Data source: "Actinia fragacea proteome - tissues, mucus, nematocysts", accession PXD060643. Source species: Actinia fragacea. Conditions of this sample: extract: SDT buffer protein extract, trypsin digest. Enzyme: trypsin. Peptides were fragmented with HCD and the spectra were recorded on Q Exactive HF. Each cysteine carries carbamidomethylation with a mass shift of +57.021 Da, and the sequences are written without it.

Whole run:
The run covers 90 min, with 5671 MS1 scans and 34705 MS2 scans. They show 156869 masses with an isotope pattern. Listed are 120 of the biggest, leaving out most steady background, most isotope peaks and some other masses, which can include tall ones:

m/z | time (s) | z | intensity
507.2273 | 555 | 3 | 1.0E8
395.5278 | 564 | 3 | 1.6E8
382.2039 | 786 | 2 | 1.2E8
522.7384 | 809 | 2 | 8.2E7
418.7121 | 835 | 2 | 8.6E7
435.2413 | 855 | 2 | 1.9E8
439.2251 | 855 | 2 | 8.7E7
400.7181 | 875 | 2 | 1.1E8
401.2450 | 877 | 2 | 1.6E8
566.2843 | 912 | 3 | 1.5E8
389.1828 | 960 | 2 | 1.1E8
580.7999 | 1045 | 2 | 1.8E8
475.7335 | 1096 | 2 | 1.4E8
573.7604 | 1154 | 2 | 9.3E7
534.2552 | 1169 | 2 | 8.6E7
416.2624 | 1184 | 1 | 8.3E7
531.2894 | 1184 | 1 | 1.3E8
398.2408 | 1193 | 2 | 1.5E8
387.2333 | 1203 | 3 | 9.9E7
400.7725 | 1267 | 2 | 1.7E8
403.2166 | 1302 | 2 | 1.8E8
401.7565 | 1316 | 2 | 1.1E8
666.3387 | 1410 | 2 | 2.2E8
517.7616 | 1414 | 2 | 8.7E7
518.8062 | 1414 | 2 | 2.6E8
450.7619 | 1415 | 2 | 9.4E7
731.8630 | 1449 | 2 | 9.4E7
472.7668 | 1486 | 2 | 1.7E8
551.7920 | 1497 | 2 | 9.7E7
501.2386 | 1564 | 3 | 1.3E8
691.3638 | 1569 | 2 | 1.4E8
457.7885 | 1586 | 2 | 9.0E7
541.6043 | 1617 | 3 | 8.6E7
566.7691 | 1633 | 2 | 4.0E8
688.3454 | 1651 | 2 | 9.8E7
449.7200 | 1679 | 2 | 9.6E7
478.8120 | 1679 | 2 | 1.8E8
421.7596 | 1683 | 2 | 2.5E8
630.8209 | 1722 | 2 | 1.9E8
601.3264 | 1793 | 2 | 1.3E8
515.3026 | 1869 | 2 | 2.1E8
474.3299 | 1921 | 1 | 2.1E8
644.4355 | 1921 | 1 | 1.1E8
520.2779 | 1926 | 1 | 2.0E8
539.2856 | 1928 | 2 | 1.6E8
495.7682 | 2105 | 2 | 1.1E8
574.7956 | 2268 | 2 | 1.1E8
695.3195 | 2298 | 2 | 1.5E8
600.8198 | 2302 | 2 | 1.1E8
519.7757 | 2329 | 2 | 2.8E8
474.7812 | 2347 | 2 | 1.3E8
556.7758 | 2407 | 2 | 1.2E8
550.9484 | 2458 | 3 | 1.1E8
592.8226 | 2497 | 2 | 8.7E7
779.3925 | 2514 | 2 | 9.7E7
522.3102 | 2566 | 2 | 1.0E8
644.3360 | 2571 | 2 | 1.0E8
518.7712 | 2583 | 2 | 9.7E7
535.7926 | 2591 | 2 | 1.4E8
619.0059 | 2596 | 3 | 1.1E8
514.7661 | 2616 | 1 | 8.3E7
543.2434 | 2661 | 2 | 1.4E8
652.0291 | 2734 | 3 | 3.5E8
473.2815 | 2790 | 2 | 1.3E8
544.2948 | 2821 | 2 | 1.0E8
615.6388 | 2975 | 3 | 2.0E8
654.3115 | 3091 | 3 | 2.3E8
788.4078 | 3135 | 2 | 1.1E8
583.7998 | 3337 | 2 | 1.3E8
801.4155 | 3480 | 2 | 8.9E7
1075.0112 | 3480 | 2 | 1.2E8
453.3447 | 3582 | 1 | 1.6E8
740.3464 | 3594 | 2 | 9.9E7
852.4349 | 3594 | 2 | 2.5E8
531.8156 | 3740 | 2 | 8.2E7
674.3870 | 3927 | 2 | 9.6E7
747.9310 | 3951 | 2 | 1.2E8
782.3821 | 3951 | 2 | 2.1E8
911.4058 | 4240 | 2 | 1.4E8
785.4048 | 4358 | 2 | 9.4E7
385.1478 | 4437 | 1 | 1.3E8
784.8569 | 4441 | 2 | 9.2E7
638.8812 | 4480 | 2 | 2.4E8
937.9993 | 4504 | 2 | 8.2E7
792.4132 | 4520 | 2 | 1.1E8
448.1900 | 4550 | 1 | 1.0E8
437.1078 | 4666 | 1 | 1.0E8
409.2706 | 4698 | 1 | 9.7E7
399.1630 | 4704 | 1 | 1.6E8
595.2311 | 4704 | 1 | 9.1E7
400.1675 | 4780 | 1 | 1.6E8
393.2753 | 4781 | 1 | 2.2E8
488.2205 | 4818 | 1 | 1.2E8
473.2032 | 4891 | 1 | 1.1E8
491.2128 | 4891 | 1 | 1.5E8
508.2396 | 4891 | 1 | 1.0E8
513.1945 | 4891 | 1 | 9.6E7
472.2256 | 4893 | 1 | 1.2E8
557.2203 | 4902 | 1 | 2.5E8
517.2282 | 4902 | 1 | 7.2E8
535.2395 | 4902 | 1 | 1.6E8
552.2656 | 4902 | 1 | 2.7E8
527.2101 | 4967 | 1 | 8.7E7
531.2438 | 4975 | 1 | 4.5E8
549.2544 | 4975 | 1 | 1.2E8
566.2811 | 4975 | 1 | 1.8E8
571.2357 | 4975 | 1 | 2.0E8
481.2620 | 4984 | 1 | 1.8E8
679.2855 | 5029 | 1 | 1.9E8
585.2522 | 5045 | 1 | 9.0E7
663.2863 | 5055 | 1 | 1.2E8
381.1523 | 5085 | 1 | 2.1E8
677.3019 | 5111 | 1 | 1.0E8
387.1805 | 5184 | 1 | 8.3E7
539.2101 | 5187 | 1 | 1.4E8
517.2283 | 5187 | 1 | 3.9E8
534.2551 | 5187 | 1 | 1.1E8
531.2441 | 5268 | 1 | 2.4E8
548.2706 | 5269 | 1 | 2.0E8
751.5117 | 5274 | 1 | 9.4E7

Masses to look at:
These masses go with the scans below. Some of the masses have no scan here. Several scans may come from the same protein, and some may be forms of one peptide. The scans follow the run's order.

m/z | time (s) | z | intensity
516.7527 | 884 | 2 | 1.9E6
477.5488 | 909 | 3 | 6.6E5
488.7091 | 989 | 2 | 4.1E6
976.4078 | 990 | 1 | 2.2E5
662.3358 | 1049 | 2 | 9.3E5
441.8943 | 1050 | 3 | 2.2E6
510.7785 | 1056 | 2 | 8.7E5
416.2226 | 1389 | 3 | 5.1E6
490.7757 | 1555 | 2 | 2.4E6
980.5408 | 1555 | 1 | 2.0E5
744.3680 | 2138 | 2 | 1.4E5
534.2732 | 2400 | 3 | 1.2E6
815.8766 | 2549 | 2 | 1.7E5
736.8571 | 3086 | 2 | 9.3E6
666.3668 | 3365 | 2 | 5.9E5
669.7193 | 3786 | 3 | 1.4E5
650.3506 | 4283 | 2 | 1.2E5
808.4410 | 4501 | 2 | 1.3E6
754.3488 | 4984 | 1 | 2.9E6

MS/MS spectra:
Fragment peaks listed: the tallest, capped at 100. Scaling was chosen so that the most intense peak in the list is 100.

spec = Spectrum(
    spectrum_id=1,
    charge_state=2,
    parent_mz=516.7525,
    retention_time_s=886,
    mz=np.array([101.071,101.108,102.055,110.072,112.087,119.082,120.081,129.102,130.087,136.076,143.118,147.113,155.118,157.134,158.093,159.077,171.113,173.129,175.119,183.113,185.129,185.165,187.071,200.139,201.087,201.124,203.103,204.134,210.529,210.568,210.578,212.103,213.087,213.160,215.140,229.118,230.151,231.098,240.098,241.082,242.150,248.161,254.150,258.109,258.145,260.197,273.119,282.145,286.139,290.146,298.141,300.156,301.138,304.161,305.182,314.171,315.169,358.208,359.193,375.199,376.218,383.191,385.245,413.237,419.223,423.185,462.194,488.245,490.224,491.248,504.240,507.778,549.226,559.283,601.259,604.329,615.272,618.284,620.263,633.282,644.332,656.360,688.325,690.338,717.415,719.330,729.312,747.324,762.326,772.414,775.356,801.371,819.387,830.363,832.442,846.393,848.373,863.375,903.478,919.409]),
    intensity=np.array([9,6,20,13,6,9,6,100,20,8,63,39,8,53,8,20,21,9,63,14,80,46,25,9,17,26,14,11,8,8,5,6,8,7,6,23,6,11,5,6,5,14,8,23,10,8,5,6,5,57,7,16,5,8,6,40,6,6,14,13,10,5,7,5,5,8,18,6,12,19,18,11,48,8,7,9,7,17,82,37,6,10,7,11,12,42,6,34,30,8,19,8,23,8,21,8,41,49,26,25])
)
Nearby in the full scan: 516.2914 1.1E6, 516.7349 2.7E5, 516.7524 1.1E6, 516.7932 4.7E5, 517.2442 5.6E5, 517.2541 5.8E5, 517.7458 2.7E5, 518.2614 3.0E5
Leading candidate: LAEVASGDDR
Match confidence: 0.99
Other candidates: none
Protein: 14-3-3-like protein 2 (LOC116286467, A0A6P8H7Y1, Actinia tenebrosa)
Annotation:
- imm(E), 102.055
- imm(R-17), 112.087
- a(2), 157.134
- y(1)-17, 158.093
- y(1), 175.119
- b(2), 185.129
- int. VAS, 258.145
- y(2)-17, 273.119
- int. AEV-18, 282.145
- y(2), 290.146
- int. AEV, 300.156
- b(3), 314.171
- int. VASG, 315.169
- a(4), 385.245
- b(4), 413.237
- y(4), 462.194
- y(5), 549.226
- y(6), 620.263
- y(7), 719.330
- y(8)-18, 830.363
- y(8), 848.373
- y(9), 919.409

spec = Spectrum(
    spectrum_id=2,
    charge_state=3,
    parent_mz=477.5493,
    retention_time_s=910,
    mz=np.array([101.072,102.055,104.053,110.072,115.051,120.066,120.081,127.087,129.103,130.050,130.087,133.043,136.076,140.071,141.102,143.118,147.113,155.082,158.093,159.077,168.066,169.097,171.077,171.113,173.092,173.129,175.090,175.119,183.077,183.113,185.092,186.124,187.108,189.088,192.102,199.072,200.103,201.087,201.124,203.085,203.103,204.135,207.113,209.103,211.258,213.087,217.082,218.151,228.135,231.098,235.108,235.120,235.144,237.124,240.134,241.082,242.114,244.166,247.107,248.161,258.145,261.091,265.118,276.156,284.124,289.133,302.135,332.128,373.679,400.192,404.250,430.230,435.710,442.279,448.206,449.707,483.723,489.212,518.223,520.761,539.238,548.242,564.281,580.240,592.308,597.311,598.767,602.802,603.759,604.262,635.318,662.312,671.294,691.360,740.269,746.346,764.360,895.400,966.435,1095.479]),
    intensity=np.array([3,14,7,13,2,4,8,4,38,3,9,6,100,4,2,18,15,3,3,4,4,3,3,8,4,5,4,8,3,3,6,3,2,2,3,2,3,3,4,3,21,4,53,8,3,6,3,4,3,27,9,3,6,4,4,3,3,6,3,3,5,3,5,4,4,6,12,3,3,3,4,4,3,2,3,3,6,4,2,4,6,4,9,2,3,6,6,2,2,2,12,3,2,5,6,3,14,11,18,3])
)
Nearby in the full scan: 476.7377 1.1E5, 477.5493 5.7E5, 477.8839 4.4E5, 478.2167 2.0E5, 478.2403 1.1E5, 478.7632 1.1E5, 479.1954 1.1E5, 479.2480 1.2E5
Leading candidate: no reliable match

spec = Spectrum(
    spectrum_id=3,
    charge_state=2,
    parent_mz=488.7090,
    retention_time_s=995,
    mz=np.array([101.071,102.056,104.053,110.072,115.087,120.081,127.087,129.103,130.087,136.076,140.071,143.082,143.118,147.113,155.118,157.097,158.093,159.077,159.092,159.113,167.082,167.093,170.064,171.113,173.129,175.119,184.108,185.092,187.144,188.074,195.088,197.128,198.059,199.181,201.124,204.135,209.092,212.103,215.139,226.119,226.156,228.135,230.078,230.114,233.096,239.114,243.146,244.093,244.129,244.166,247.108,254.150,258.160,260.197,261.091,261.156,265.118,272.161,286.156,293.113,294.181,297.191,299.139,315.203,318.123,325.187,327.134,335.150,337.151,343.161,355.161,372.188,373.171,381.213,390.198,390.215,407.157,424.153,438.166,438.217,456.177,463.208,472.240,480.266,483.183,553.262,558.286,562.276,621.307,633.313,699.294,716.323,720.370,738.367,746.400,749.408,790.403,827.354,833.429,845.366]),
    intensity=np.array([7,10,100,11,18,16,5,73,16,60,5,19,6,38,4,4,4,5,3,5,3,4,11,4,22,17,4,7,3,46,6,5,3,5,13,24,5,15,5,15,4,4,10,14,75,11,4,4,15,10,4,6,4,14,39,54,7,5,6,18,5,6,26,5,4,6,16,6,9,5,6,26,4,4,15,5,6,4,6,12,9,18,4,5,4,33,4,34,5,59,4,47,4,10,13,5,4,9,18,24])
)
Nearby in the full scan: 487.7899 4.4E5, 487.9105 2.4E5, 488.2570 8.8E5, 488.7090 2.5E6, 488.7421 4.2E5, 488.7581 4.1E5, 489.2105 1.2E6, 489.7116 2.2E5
Leading candidate: MEYYENK
Match confidence: 0.99
Other candidates: none
Protein: Universal stress protein A-like protein (LOC116304091, A0A6P8IRU8, Actinia tenebrosa)
Annotation:
- imm(E), 102.056
- imm(M), 104.053
- y(1)-18, 129.103
- y(1)-17, 130.087
- imm(Y), 136.076
- y(1), 147.113
- a(2), 233.096
- y(2)-18, 243.146
- y(2)-17, 244.129
- b(2), 261.091
- y(2), 261.156
- y(3)-18, 372.188
- y(3)-17, 373.171
- y(3), 390.198
- int. YEN, 407.157
- b(3), 424.153
- int. EYY-18, 438.166
- int. EYY, 456.177
- y(4), 553.262
- y(5)-17, 699.294
- y(5), 716.323
- y(6)-18, 827.354
- y(6), 845.366

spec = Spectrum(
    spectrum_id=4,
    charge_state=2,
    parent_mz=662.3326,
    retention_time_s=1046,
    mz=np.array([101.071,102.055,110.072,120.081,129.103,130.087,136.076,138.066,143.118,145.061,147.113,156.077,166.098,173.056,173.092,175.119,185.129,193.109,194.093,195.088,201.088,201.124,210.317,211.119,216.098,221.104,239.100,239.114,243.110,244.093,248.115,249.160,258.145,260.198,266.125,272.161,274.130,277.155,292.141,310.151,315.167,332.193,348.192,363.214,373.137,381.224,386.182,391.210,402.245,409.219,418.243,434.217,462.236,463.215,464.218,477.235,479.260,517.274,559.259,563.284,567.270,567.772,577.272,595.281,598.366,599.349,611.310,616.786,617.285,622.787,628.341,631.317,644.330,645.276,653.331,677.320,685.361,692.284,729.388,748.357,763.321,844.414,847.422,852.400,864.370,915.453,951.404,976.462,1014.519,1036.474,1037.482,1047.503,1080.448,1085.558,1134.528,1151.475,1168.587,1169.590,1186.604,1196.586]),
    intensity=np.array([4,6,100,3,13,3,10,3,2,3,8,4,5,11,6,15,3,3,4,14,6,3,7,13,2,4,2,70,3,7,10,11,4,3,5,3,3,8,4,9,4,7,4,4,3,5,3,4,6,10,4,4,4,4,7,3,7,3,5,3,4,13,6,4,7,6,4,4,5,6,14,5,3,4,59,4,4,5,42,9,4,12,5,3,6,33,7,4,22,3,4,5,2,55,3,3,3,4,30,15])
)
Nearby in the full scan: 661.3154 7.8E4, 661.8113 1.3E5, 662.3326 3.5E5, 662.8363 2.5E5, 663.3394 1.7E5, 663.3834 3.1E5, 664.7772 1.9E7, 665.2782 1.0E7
Leading candidate: YLAEVASGDDRK
Match confidence: 0.90
Other candidates: none
Protein: 14-3-3-like protein 2 (LOC116286467, A0A6P8H7Y1, Actinia tenebrosa)
Annotation:
- imm(E), 102.055
- y(1)-18, 129.103
- y(1)-17, 130.087
- imm(Y), 136.076
- y(1), 147.113
- a(2), 249.160
- b(2), 277.155
- b(3), 348.192
- y(3), 418.243
- b(4), 477.235
- parent-18(2+), 653.331
- y(6), 677.320
- y(7), 748.357
- y(8), 847.422
- y(9), 976.462
- y(10), 1047.503

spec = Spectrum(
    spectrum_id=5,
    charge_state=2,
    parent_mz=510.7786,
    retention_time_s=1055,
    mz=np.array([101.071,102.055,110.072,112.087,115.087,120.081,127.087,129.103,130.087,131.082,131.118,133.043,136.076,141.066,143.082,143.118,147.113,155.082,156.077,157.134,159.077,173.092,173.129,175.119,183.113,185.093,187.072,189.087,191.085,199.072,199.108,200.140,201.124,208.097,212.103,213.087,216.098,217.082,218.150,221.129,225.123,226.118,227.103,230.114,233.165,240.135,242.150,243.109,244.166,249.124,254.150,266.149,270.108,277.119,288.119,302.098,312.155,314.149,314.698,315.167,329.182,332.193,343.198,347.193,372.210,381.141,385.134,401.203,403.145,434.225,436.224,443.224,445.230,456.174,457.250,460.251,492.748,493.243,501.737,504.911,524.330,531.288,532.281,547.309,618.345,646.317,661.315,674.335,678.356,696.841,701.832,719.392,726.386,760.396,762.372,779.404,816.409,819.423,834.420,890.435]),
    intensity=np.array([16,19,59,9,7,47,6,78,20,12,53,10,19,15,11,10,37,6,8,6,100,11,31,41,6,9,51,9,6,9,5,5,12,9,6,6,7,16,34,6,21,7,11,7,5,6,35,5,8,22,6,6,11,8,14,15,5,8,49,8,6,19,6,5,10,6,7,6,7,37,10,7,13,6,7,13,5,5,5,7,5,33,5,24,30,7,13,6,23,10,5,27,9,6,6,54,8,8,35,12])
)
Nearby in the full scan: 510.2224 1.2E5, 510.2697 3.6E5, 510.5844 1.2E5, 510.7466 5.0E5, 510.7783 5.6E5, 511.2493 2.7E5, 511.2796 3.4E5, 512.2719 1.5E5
Leading candidate: LQTFAQNAK
Match confidence: 0.99
Other candidates: none
Protein: guanidinoacetate N-methyltransferase (LOC116298450, A0A6P8I2M7, Actinia tenebrosa)
Annotation:
- imm(Q), 101.071
- imm(F), 120.081
- y(1)-18, 129.103
- y(1)-17, 130.087
- y(1), 147.113
- y(2)-18, 200.140
- y(2)-17, 201.124
- y(2), 218.150
- b(2)-17, 225.123
- b(2), 242.150
- y(5)(2+), 266.149
- y(3)-17, 315.167
- y(3), 332.193
- b(3), 343.198
- y(4)-17, 443.224
- y(8)-18(2+), 445.230
- y(4), 460.251
- y(5), 531.288
- y(6), 678.356
- y(7)-17, 762.372
- y(7), 779.404
- y(8)-17, 890.435

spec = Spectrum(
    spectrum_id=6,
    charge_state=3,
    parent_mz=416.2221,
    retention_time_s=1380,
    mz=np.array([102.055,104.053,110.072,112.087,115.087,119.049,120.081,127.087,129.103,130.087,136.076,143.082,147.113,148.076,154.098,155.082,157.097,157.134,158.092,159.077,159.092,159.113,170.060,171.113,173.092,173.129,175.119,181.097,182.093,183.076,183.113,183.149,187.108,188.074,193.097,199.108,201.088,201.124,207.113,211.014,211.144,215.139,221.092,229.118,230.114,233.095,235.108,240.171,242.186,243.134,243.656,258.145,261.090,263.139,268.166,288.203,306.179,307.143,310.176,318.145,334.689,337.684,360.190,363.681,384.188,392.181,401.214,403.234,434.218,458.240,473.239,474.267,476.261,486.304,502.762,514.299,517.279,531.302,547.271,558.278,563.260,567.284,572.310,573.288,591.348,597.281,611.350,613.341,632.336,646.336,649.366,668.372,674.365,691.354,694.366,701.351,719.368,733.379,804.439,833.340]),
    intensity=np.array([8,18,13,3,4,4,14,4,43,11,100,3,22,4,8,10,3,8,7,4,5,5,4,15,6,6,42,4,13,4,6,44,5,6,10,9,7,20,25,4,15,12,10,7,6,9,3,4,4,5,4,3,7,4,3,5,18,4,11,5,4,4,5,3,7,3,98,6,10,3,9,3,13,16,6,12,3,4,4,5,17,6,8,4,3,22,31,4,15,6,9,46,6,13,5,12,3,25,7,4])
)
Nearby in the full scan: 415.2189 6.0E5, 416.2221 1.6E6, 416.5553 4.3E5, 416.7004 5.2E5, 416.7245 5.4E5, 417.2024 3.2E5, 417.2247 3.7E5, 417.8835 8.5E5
Leading candidate: IEAELKEVCR
Match confidence: 0.90
Other candidates: none
Protein: 14-3-3-like protein 2 (LOC116286467, A0A6P8H7Y1, Actinia tenebrosa)
Annotation:
- imm(E), 102.055
- imm(R-17), 112.087
- y(1)-17, 158.092
- y(1), 175.119
- a(2), 215.139
- b(2), 243.134
- y(3), 434.218
- y(7)-18(2+), 458.240
- y(8)(2+), 502.762
- y(9)-18(2+), 558.278
- y(4), 563.260
- y(9)(2+), 567.284
- y(5), 691.354
- y(6), 804.439

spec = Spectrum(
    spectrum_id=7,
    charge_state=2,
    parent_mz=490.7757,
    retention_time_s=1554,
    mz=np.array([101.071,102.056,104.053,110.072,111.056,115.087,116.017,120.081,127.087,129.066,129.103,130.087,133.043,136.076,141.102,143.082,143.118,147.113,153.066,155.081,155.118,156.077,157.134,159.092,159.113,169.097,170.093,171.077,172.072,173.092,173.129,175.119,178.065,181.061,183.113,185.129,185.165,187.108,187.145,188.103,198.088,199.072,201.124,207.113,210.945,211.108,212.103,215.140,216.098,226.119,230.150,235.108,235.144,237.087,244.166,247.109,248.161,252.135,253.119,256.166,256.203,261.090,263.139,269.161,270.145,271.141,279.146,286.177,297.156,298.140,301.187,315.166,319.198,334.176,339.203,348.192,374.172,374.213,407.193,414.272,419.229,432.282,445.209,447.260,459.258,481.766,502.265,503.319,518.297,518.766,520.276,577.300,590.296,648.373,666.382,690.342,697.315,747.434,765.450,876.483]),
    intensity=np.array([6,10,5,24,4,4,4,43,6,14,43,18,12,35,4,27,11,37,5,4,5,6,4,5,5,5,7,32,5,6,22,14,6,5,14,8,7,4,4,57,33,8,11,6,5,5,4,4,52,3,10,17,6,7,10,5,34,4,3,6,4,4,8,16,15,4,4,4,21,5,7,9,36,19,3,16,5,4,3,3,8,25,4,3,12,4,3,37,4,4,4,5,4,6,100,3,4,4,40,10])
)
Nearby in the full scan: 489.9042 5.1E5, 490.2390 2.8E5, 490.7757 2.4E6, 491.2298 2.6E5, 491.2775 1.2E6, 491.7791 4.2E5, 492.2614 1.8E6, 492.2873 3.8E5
Leading candidate: NTVYALATK
Match confidence: 0.99
Other candidates: none
Protein: Uricase (LOC116298613, A0A6P8I6M1, Actinia tenebrosa)
Annotation:
- y(1)-18, 129.103
- y(1)-17, 130.087
- imm(Y), 136.076
- y(1), 147.113
- int. AT-18, 155.081
- int. AL-28, 157.134
- int. AT, 173.092
- int. TV-28, 173.129
- int. TV-18, 183.113
- int. AL, 185.129
- a(2), 188.103
- b(2)-18, 198.088
- b(2)-17, 199.072
- int. TV, 201.124
- int. YA-28, 207.113
- b(2), 216.098
- y(2)-18, 230.150
- int. YA, 235.108
- int. VY-28, 235.144
- y(2), 248.161
- int. ALA, 256.166
- int. VY, 263.139
- int. LAT, 286.177
- b(3)-18, 297.156
- b(3)-17, 298.140
- y(3)-18, 301.187
- b(3), 315.166
- y(3), 319.198
- int. VYA, 334.176
- int. YAL, 348.192
- y(4)-18, 414.272
- int. YALA, 419.229
- y(4), 432.282
- int. VYAL, 447.260
- parent-18(2+), 481.766
- y(5), 503.319
- y(6)-18, 648.373
- y(6), 666.382
- y(7)-18, 747.434
- y(7), 765.450

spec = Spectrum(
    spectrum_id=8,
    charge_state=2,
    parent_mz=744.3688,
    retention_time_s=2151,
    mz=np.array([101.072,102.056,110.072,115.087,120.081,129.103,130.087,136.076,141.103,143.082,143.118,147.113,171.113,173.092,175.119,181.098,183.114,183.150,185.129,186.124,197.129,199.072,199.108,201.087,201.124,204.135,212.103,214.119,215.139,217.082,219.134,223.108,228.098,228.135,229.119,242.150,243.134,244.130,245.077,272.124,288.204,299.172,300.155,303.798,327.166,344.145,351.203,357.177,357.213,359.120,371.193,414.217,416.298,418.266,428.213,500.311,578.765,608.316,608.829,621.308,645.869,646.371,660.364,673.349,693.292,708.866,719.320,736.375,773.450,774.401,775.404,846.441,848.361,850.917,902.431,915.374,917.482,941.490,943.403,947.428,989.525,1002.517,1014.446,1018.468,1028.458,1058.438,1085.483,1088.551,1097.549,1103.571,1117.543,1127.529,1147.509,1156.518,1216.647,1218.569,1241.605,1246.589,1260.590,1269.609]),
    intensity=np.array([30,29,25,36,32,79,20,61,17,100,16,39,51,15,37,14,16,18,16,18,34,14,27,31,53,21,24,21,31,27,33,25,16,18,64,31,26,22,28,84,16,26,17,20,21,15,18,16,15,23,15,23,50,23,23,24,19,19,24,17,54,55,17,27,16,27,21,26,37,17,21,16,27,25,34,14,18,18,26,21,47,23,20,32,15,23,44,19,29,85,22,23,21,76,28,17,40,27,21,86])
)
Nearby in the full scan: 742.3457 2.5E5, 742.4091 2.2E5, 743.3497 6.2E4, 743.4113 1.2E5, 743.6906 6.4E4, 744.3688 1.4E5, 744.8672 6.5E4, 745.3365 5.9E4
Leading candidate: AAVEDGSRPSDALLS
Match confidence: 0.99
Other candidates: none
Protein: Cell division cycle 5-related protein (LOC116286309, A0A6P8H7D8, Actinia tenebrosa)
Annotation:
- imm(E), 102.056
- a(2), 115.087
- b(2), 143.082
- y(2)-18, 201.124
- y(2), 219.134
- b(3), 242.150
- b(4), 371.193
- b(12)(2+), 578.765
- y(10), 1002.517
- b(11), 1085.483
- y(11), 1117.543
- b(12), 1156.518
- a(13), 1241.605
- y(12), 1246.589
- b(13), 1269.609

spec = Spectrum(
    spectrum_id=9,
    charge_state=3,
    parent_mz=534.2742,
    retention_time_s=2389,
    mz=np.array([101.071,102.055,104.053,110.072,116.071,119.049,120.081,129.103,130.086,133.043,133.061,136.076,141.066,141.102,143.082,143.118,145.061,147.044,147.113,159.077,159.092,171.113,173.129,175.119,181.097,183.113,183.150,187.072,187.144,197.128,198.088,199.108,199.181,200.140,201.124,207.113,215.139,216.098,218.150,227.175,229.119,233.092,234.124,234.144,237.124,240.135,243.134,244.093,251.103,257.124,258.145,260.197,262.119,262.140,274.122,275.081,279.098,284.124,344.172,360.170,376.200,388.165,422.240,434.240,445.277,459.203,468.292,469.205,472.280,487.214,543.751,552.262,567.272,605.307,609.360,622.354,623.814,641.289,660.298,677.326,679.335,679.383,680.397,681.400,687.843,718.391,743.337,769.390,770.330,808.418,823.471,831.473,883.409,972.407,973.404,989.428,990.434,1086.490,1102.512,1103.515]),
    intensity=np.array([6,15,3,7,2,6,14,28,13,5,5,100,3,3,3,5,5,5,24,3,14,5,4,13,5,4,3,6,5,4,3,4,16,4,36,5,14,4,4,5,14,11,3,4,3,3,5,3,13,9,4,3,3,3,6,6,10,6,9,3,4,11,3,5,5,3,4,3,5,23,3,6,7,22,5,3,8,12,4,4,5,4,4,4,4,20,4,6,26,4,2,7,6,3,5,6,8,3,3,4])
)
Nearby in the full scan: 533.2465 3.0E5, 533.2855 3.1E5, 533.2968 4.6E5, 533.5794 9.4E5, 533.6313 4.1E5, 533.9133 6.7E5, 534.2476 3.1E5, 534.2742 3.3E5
Leading candidate: KEGGDPGEIICNIAK
Match confidence: 0.99
Other candidates: none
Protein: Universal stress protein A-like protein (LOC116304091, A0A6P8IRU8, Actinia tenebrosa)
Annotation:
- imm(E), 102.055
- y(1)-18, 129.103
- y(1)-17, 130.086
- imm(C(cam)), 133.043
- y(1), 147.113
- y(2)-18, 200.140
- y(2)-17, 201.124
- y(2), 218.150
- b(2)-18, 240.135
- int. EGG, 244.093
- b(2), 258.145
- b(6)-17(2+), 284.124
- int. ICN, 388.165
- y(4), 445.277
- int. CNIA, 459.203
- b(5)-18, 469.205
- b(5), 487.214
- y(5), 605.307
- b(7), 641.289
- y(6), 718.391
- b(8), 770.330
- y(7), 831.473
- b(9), 883.409

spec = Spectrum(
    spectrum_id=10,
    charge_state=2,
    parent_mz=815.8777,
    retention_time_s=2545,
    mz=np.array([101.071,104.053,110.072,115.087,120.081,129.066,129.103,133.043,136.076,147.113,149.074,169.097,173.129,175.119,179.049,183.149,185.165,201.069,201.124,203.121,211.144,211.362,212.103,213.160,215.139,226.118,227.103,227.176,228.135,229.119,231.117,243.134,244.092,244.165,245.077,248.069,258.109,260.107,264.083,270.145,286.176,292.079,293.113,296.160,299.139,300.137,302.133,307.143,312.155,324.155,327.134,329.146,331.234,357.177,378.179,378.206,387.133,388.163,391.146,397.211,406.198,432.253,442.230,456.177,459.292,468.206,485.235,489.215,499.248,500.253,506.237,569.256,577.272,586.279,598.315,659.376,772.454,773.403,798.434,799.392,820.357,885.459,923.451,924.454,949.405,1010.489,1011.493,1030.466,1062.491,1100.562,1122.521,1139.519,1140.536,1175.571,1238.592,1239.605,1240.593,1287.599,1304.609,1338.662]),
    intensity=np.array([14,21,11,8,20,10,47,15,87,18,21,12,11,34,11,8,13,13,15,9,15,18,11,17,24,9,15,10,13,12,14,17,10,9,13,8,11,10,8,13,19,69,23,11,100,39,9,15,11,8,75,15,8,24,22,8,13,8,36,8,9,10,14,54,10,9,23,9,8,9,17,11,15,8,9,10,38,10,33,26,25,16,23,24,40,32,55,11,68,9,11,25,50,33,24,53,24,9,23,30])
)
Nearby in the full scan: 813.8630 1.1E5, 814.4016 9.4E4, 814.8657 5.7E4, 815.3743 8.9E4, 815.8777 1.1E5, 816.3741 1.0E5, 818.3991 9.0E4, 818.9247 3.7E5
Leading candidate: YYEILEDQAQACK
Match confidence: 0.99
Other candidates: none
Protein: 14-3-3-like protein 2 (LOC116286467, A0A6P8H7Y1, Actinia tenebrosa)
Annotation:
- imm(Q), 101.071
- y(1)-18, 129.103
- imm(C(cam)), 133.043
- imm(Y), 136.076
- y(1), 147.113
- a(2), 299.139
- y(2), 307.143
- b(2), 327.134
- y(3), 378.179
- int. YEI, 406.198
- b(3), 456.177
- y(4)-17, 489.215
- y(4), 506.237
- b(4), 569.256
- y(5), 577.272
- y(7), 820.357
- y(8), 949.405
- y(9), 1062.491
- y(10), 1175.571
- y(11)-17, 1287.599
- y(11), 1304.609

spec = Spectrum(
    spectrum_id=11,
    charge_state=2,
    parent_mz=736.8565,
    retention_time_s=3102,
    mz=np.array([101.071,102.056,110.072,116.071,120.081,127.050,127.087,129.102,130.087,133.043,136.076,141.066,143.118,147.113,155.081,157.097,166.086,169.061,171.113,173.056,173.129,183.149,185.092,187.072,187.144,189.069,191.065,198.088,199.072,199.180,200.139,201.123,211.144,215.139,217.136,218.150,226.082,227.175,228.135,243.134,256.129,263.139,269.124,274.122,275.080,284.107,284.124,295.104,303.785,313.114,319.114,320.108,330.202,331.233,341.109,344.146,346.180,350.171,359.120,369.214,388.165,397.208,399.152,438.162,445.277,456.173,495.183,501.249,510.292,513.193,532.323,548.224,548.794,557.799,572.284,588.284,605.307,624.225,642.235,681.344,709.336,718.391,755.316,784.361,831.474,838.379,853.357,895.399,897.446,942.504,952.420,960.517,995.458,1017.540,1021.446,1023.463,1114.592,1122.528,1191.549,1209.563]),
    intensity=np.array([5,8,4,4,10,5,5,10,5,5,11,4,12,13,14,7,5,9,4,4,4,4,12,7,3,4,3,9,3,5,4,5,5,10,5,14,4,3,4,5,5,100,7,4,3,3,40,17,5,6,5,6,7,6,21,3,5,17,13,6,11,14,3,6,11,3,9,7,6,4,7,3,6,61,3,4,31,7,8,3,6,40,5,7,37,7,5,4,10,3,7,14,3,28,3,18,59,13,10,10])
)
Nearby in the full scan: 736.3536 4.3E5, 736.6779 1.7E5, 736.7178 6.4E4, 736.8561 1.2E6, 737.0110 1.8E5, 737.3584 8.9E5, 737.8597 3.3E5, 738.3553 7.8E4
Compared with scan 9, this peptide measures about 128.10 Da lighter. Recurring here: scan 9's y(1), y(2), y(4), y(5), y(6) and y(7). Moved by the same mass: that scan's b(5) to 359.120 (b(4) here), b(7) to 513.193 (b(6) here), b(8) to 642.235 (b(7) here), b(9) to 755.316 (b(8) here).
Leading candidate: EGGDPGEIICNIAK
Match confidence: 0.99
Other candidates: none
Protein: Universal stress protein A-like protein (LOC116304091, A0A6P8IRU8, Actinia tenebrosa)
Annotation:
- a(1), 102.056
- int. PG-28, 127.087
- y(1)-18, 129.102
- y(1)-17, 130.087
- imm(C(cam)), 133.043
- y(1), 147.113
- int. PG, 155.081
- b(2)-18, 169.061
- int. GD, 173.056
- b(2), 187.072
- int. II-28, 199.180
- y(2)-18, 200.139
- y(2)-17, 201.123
- int. EI-28, 215.139
- y(2), 218.150
- b(3)-18, 226.082
- int. II, 227.175
- int. NI, 228.135
- int. EI, 243.134
- int. IC, 274.122
- int. CN, 275.080
- int. PGE, 284.124
- y(3), 331.233
- b(4)-18, 341.109
- b(4), 359.120
- int. ICN, 388.165
- int. PGEI, 397.208
- int. DPGE, 399.152
- b(5)-18, 438.162
- y(4), 445.277
- b(5), 456.173
- b(6)-18, 495.183
- int. IICN, 501.249
- int. PGEII, 510.292
- b(6), 513.193
- y(10)-18(2+), 548.794
- y(10)(2+), 557.799
- y(5)-17, 588.284
- y(5), 605.307
- b(7)-18, 624.225
- b(7), 642.235
- y(6), 718.391
- b(8), 755.316
- y(7), 831.474
- y(8)-18, 942.504
- y(8), 960.517
- y(9), 1017.540
- y(10), 1114.592

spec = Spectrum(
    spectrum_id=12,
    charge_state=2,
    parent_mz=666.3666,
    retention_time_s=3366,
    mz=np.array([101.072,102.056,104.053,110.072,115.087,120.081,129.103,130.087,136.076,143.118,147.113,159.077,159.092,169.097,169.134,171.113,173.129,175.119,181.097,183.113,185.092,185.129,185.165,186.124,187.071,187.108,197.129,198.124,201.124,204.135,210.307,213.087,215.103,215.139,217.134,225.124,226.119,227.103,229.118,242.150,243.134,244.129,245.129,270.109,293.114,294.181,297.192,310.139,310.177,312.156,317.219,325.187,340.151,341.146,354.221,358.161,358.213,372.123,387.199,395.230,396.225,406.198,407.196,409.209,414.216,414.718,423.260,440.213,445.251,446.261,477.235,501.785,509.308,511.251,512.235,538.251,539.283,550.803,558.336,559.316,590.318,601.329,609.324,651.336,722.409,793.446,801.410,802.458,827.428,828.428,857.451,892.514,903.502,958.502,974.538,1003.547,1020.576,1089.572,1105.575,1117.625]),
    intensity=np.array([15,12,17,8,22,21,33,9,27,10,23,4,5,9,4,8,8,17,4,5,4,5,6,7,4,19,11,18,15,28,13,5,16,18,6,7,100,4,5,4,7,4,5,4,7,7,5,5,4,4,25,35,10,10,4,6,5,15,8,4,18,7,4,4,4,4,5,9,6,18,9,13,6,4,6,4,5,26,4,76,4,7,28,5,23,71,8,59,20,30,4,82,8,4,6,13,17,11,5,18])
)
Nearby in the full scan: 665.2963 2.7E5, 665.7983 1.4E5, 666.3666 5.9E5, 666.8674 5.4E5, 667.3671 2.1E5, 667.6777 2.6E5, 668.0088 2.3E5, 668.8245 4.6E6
Leading candidate: VDPQVALYELGK
Match confidence: 0.99
Other candidates: none
Protein: Uncharacterized protein LOC116293699 (LOC116293699, A0A6P8HKW3, Actinia tenebrosa)
Annotation:
- imm(Q), 101.072
- imm(E), 102.056
- y(1)-18, 129.103
- y(1)-17, 130.087
- imm(Y), 136.076
- y(1), 147.113
- y(2)-18, 186.124
- a(2), 187.108
- y(2), 204.135
- b(2), 215.103
- b(3), 312.156
- y(3), 317.219
- int. PQV, 325.187
- int. DPQ, 341.146
- int. PQVA, 396.225
- int. LYE, 406.198
- b(4), 440.213
- y(4), 446.261
- int. ALYE, 477.235
- y(9)-18(2+), 501.785
- int. PQVAL, 509.308
- b(5), 539.283
- y(10)-17(2+), 550.803
- y(10)(2+), 559.316
- y(5), 609.324
- y(6), 722.409
- y(7), 793.446
- y(8), 892.514
- y(9)-17, 1003.547
- y(9), 1020.576
- y(10), 1117.625

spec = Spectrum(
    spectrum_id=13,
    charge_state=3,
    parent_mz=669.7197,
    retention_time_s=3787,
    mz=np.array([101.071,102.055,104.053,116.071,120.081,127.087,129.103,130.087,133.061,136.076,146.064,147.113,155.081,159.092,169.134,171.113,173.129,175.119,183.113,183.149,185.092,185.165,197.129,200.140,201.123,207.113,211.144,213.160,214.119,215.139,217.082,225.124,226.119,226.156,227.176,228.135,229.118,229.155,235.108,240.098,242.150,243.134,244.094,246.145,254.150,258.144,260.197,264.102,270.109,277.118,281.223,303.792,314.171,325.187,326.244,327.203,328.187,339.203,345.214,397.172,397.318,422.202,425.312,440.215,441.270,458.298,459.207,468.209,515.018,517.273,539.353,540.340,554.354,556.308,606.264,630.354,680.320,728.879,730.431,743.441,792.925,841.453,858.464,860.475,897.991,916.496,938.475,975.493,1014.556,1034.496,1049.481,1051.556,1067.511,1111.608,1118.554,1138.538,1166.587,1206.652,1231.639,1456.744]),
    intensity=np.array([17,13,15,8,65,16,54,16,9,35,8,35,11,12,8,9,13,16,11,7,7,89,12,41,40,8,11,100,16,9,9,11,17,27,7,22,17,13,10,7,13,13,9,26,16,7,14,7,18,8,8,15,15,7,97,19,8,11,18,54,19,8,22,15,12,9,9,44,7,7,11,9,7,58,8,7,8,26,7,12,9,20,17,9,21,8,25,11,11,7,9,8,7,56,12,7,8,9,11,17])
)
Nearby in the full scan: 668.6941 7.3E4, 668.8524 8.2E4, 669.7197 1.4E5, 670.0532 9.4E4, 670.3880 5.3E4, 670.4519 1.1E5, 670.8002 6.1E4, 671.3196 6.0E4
Leading candidate: LVLPKPQISDGELEEIVK
Match confidence: 0.99
Other candidates: none
Protein: Cell division cycle 5-related protein (LOC116286309, A0A6P8H7D8, Actinia tenebrosa)
Annotation:
- imm(Q), 101.071
- imm(E), 102.055
- y(1)-18, 129.103
- y(1)-17, 130.087
- y(1), 147.113
- a(2), 185.165
- b(2), 213.160
- y(2)-17, 229.155
- b(3), 326.244
- int. PQI, 339.203
- b(12)-18(2+), 630.354
- y(13)(2+), 728.879
- y(6), 730.431
- y(14)(2+), 792.925
- y(15)(2+), 841.453
- y(16)(2+), 897.991
- y(8), 916.496
- y(10), 1118.554
- y(11), 1231.639
- y(13), 1456.744

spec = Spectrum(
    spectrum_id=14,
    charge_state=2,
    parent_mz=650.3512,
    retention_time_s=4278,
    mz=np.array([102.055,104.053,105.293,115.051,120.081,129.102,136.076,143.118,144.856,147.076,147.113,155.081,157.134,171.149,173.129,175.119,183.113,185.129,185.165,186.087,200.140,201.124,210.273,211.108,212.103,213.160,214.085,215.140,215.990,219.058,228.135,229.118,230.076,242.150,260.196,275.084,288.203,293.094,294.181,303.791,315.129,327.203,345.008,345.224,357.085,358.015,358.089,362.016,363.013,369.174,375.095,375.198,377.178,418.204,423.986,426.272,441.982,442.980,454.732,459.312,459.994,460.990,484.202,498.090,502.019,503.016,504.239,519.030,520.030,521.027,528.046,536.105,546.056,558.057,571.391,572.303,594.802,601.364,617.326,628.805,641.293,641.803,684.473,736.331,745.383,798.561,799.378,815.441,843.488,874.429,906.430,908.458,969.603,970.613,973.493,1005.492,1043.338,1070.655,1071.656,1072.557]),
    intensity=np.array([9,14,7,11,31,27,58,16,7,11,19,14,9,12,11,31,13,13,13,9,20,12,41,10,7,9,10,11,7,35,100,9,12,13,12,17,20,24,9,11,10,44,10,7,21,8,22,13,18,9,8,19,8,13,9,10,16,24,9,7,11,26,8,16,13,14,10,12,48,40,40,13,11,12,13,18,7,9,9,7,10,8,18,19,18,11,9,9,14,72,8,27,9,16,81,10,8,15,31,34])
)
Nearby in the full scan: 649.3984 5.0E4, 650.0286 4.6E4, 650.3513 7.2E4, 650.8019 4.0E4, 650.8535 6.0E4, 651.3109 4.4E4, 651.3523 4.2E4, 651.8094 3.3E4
Leading candidate: NLVDLQLENNK
Match confidence: 0.99
Other candidates: none
Protein: Coiled-coil domain-containing protein 78-like (LOC116290942, A0A6P8HMQ9, Actinia tenebrosa)
Annotation:
- imm(E), 102.055
- y(1)-18, 129.102
- y(1), 147.113
- a(2), 200.140
- b(2)-17, 211.108
- b(2), 228.135
- b(3), 327.203
- y(3), 375.198
- y(4), 504.239
- y(5), 617.326
- y(6), 745.383
- y(8), 973.493
- y(9), 1072.557

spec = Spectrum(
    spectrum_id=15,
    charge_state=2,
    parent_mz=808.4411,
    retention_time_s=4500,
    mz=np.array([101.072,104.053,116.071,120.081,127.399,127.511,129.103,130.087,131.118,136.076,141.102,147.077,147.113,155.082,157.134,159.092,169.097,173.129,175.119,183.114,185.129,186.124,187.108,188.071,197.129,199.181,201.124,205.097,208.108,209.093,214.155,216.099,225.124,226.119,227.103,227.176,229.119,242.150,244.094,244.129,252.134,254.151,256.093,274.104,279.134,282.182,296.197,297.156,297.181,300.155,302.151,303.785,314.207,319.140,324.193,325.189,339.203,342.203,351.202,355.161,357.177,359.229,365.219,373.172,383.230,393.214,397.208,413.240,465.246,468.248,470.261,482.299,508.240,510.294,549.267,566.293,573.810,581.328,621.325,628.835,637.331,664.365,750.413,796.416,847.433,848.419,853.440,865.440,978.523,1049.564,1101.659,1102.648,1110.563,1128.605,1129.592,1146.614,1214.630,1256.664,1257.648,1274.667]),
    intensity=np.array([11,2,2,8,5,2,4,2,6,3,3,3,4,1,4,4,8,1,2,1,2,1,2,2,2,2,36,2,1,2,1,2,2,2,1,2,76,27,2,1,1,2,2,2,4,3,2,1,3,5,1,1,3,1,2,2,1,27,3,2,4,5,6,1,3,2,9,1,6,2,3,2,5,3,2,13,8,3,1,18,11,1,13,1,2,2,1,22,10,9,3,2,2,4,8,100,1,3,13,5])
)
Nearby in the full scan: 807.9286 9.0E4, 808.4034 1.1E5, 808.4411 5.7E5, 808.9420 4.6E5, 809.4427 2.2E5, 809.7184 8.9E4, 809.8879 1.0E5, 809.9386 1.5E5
Leading candidate: DLIQPAIDLATNGFK
Match confidence: 0.99
Other candidates: none
Protein: Glutathione hydrolase 1 proenzyme-like (LOC116304789, A0A6P8ITA0, Actinia tenebrosa)
Annotation:
- imm(Q), 101.072
- imm(F), 120.081
- y(1)-18, 129.103
- y(1)-17, 130.087
- int. PA-28, 141.102
- y(1), 147.113
- int. AI-28, 157.134
- int. PA, 169.097
- int. AI, 185.129
- int. LI-28, 199.181
- a(2), 201.124
- int. GF, 205.097
- int. IQ-28, 214.155
- int. TN, 216.099
- int. QP, 226.119
- int. LI, 227.176
- b(2), 229.119
- int. IQ, 242.150
- int. PAI, 282.182
- int. QPA, 297.156
- int. AID, 300.155
- a(3), 314.207
- int. NGF, 319.140
- b(3)-18, 324.193
- int. IQP, 339.203
- b(3), 342.203
- y(3), 351.202
- int. PAID, 397.208
- int. AIDL, 413.240
- y(4), 465.246
- b(4), 470.261
- int. PAIDL, 510.294
- y(5)-17, 549.267
- y(5), 566.293
- y(11)(2+), 573.810
- int. PAIDLA, 581.328
- b(6)-17, 621.325
- y(12)-18(2+), 628.835
- y(6), 637.331
- y(7), 750.413
- y(8)-18, 847.433
- y(8)-17, 848.419
- y(8), 865.440
- y(9), 978.523
- y(10), 1049.564
- y(11)-18, 1128.605
- y(11)-17, 1129.592
- y(11), 1146.614
- y(12)-18, 1256.664
- y(12)-17, 1257.648
- y(12), 1274.667

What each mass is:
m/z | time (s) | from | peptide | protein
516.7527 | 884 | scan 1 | LAEVASGDDR | 14-3-3-like protein 2 (A0A6P8H7Y1)
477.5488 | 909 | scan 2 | unknown | -
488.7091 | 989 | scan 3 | MEYYENK | Universal stress protein A-like protein (A0A6P8IRU8)
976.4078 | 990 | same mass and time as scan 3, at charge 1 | MEYYENK | Universal stress protein A-like protein (A0A6P8IRU8)
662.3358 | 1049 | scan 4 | YLAEVASGDDRK | 14-3-3-like protein 2 (A0A6P8H7Y1)
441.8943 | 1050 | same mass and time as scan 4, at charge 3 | YLAEVASGDDRK | 14-3-3-like protein 2 (A0A6P8H7Y1)
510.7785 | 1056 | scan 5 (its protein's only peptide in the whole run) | LQTFAQNAK | guanidinoacetate N-methyltransferase (A0A6P8I2M7) (rests on one peptide)
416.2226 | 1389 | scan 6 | IEAELKEVCR | 14-3-3-like protein 2 (A0A6P8H7Y1)
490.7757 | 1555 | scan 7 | NTVYALATK | Uricase (A0A6P8I6M1)
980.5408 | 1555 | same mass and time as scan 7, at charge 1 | NTVYALATK | Uricase (A0A6P8I6M1)
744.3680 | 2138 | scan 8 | AAVEDGSRPSDALLS | Cell division cycle 5-related protein (A0A6P8H7D8)
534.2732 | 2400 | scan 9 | KEGGDPGEIICNIAK | Universal stress protein A-like protein (A0A6P8IRU8)
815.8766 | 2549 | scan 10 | YYEILEDQAQACK | 14-3-3-like protein 2 (A0A6P8H7Y1)
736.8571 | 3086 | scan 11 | EGGDPGEIICNIAK | Universal stress protein A-like protein (A0A6P8IRU8)
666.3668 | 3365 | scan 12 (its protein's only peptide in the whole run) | VDPQVALYELGK | Uncharacterized protein LOC116293699 (A0A6P8HKW3) (rests on one peptide)
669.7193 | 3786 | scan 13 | LVLPKPQISDGELEEIVK | Cell division cycle 5-related protein (A0A6P8H7D8)
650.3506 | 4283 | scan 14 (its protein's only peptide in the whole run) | NLVDLQLENNK | Coiled-coil domain-containing protein 78-like (A0A6P8HMQ9) (rests on one peptide)
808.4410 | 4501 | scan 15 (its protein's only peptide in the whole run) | DLIQPAIDLATNGFK | Glutathione hydrolase 1 proenzyme-like (A0A6P8ITA0) (rests on one peptide)
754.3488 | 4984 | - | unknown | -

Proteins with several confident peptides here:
- Scans 1, 4, 6 and 10: 4 peptides of 14-3-3-like protein 2 (LOC116286467, A0A6P8H7Y1, Actinia tenebrosa). These scans cover residues 88-97, 130-141 and 181-193 of its 242 residues.
- Scans 3, 9 and 11: 3 peptides of Universal stress protein A-like protein (LOC116304091, A0A6P8IRU8, Actinia tenebrosa). These scans cover residues 79-85 and 97-111 of its 165 residues.
- Scans 8 and 13: 2 peptides of Cell division cycle 5-related protein (LOC116286309, A0A6P8H7D8, Actinia tenebrosa). These scans cover residues 296-313 and 323-337 of its 807 residues.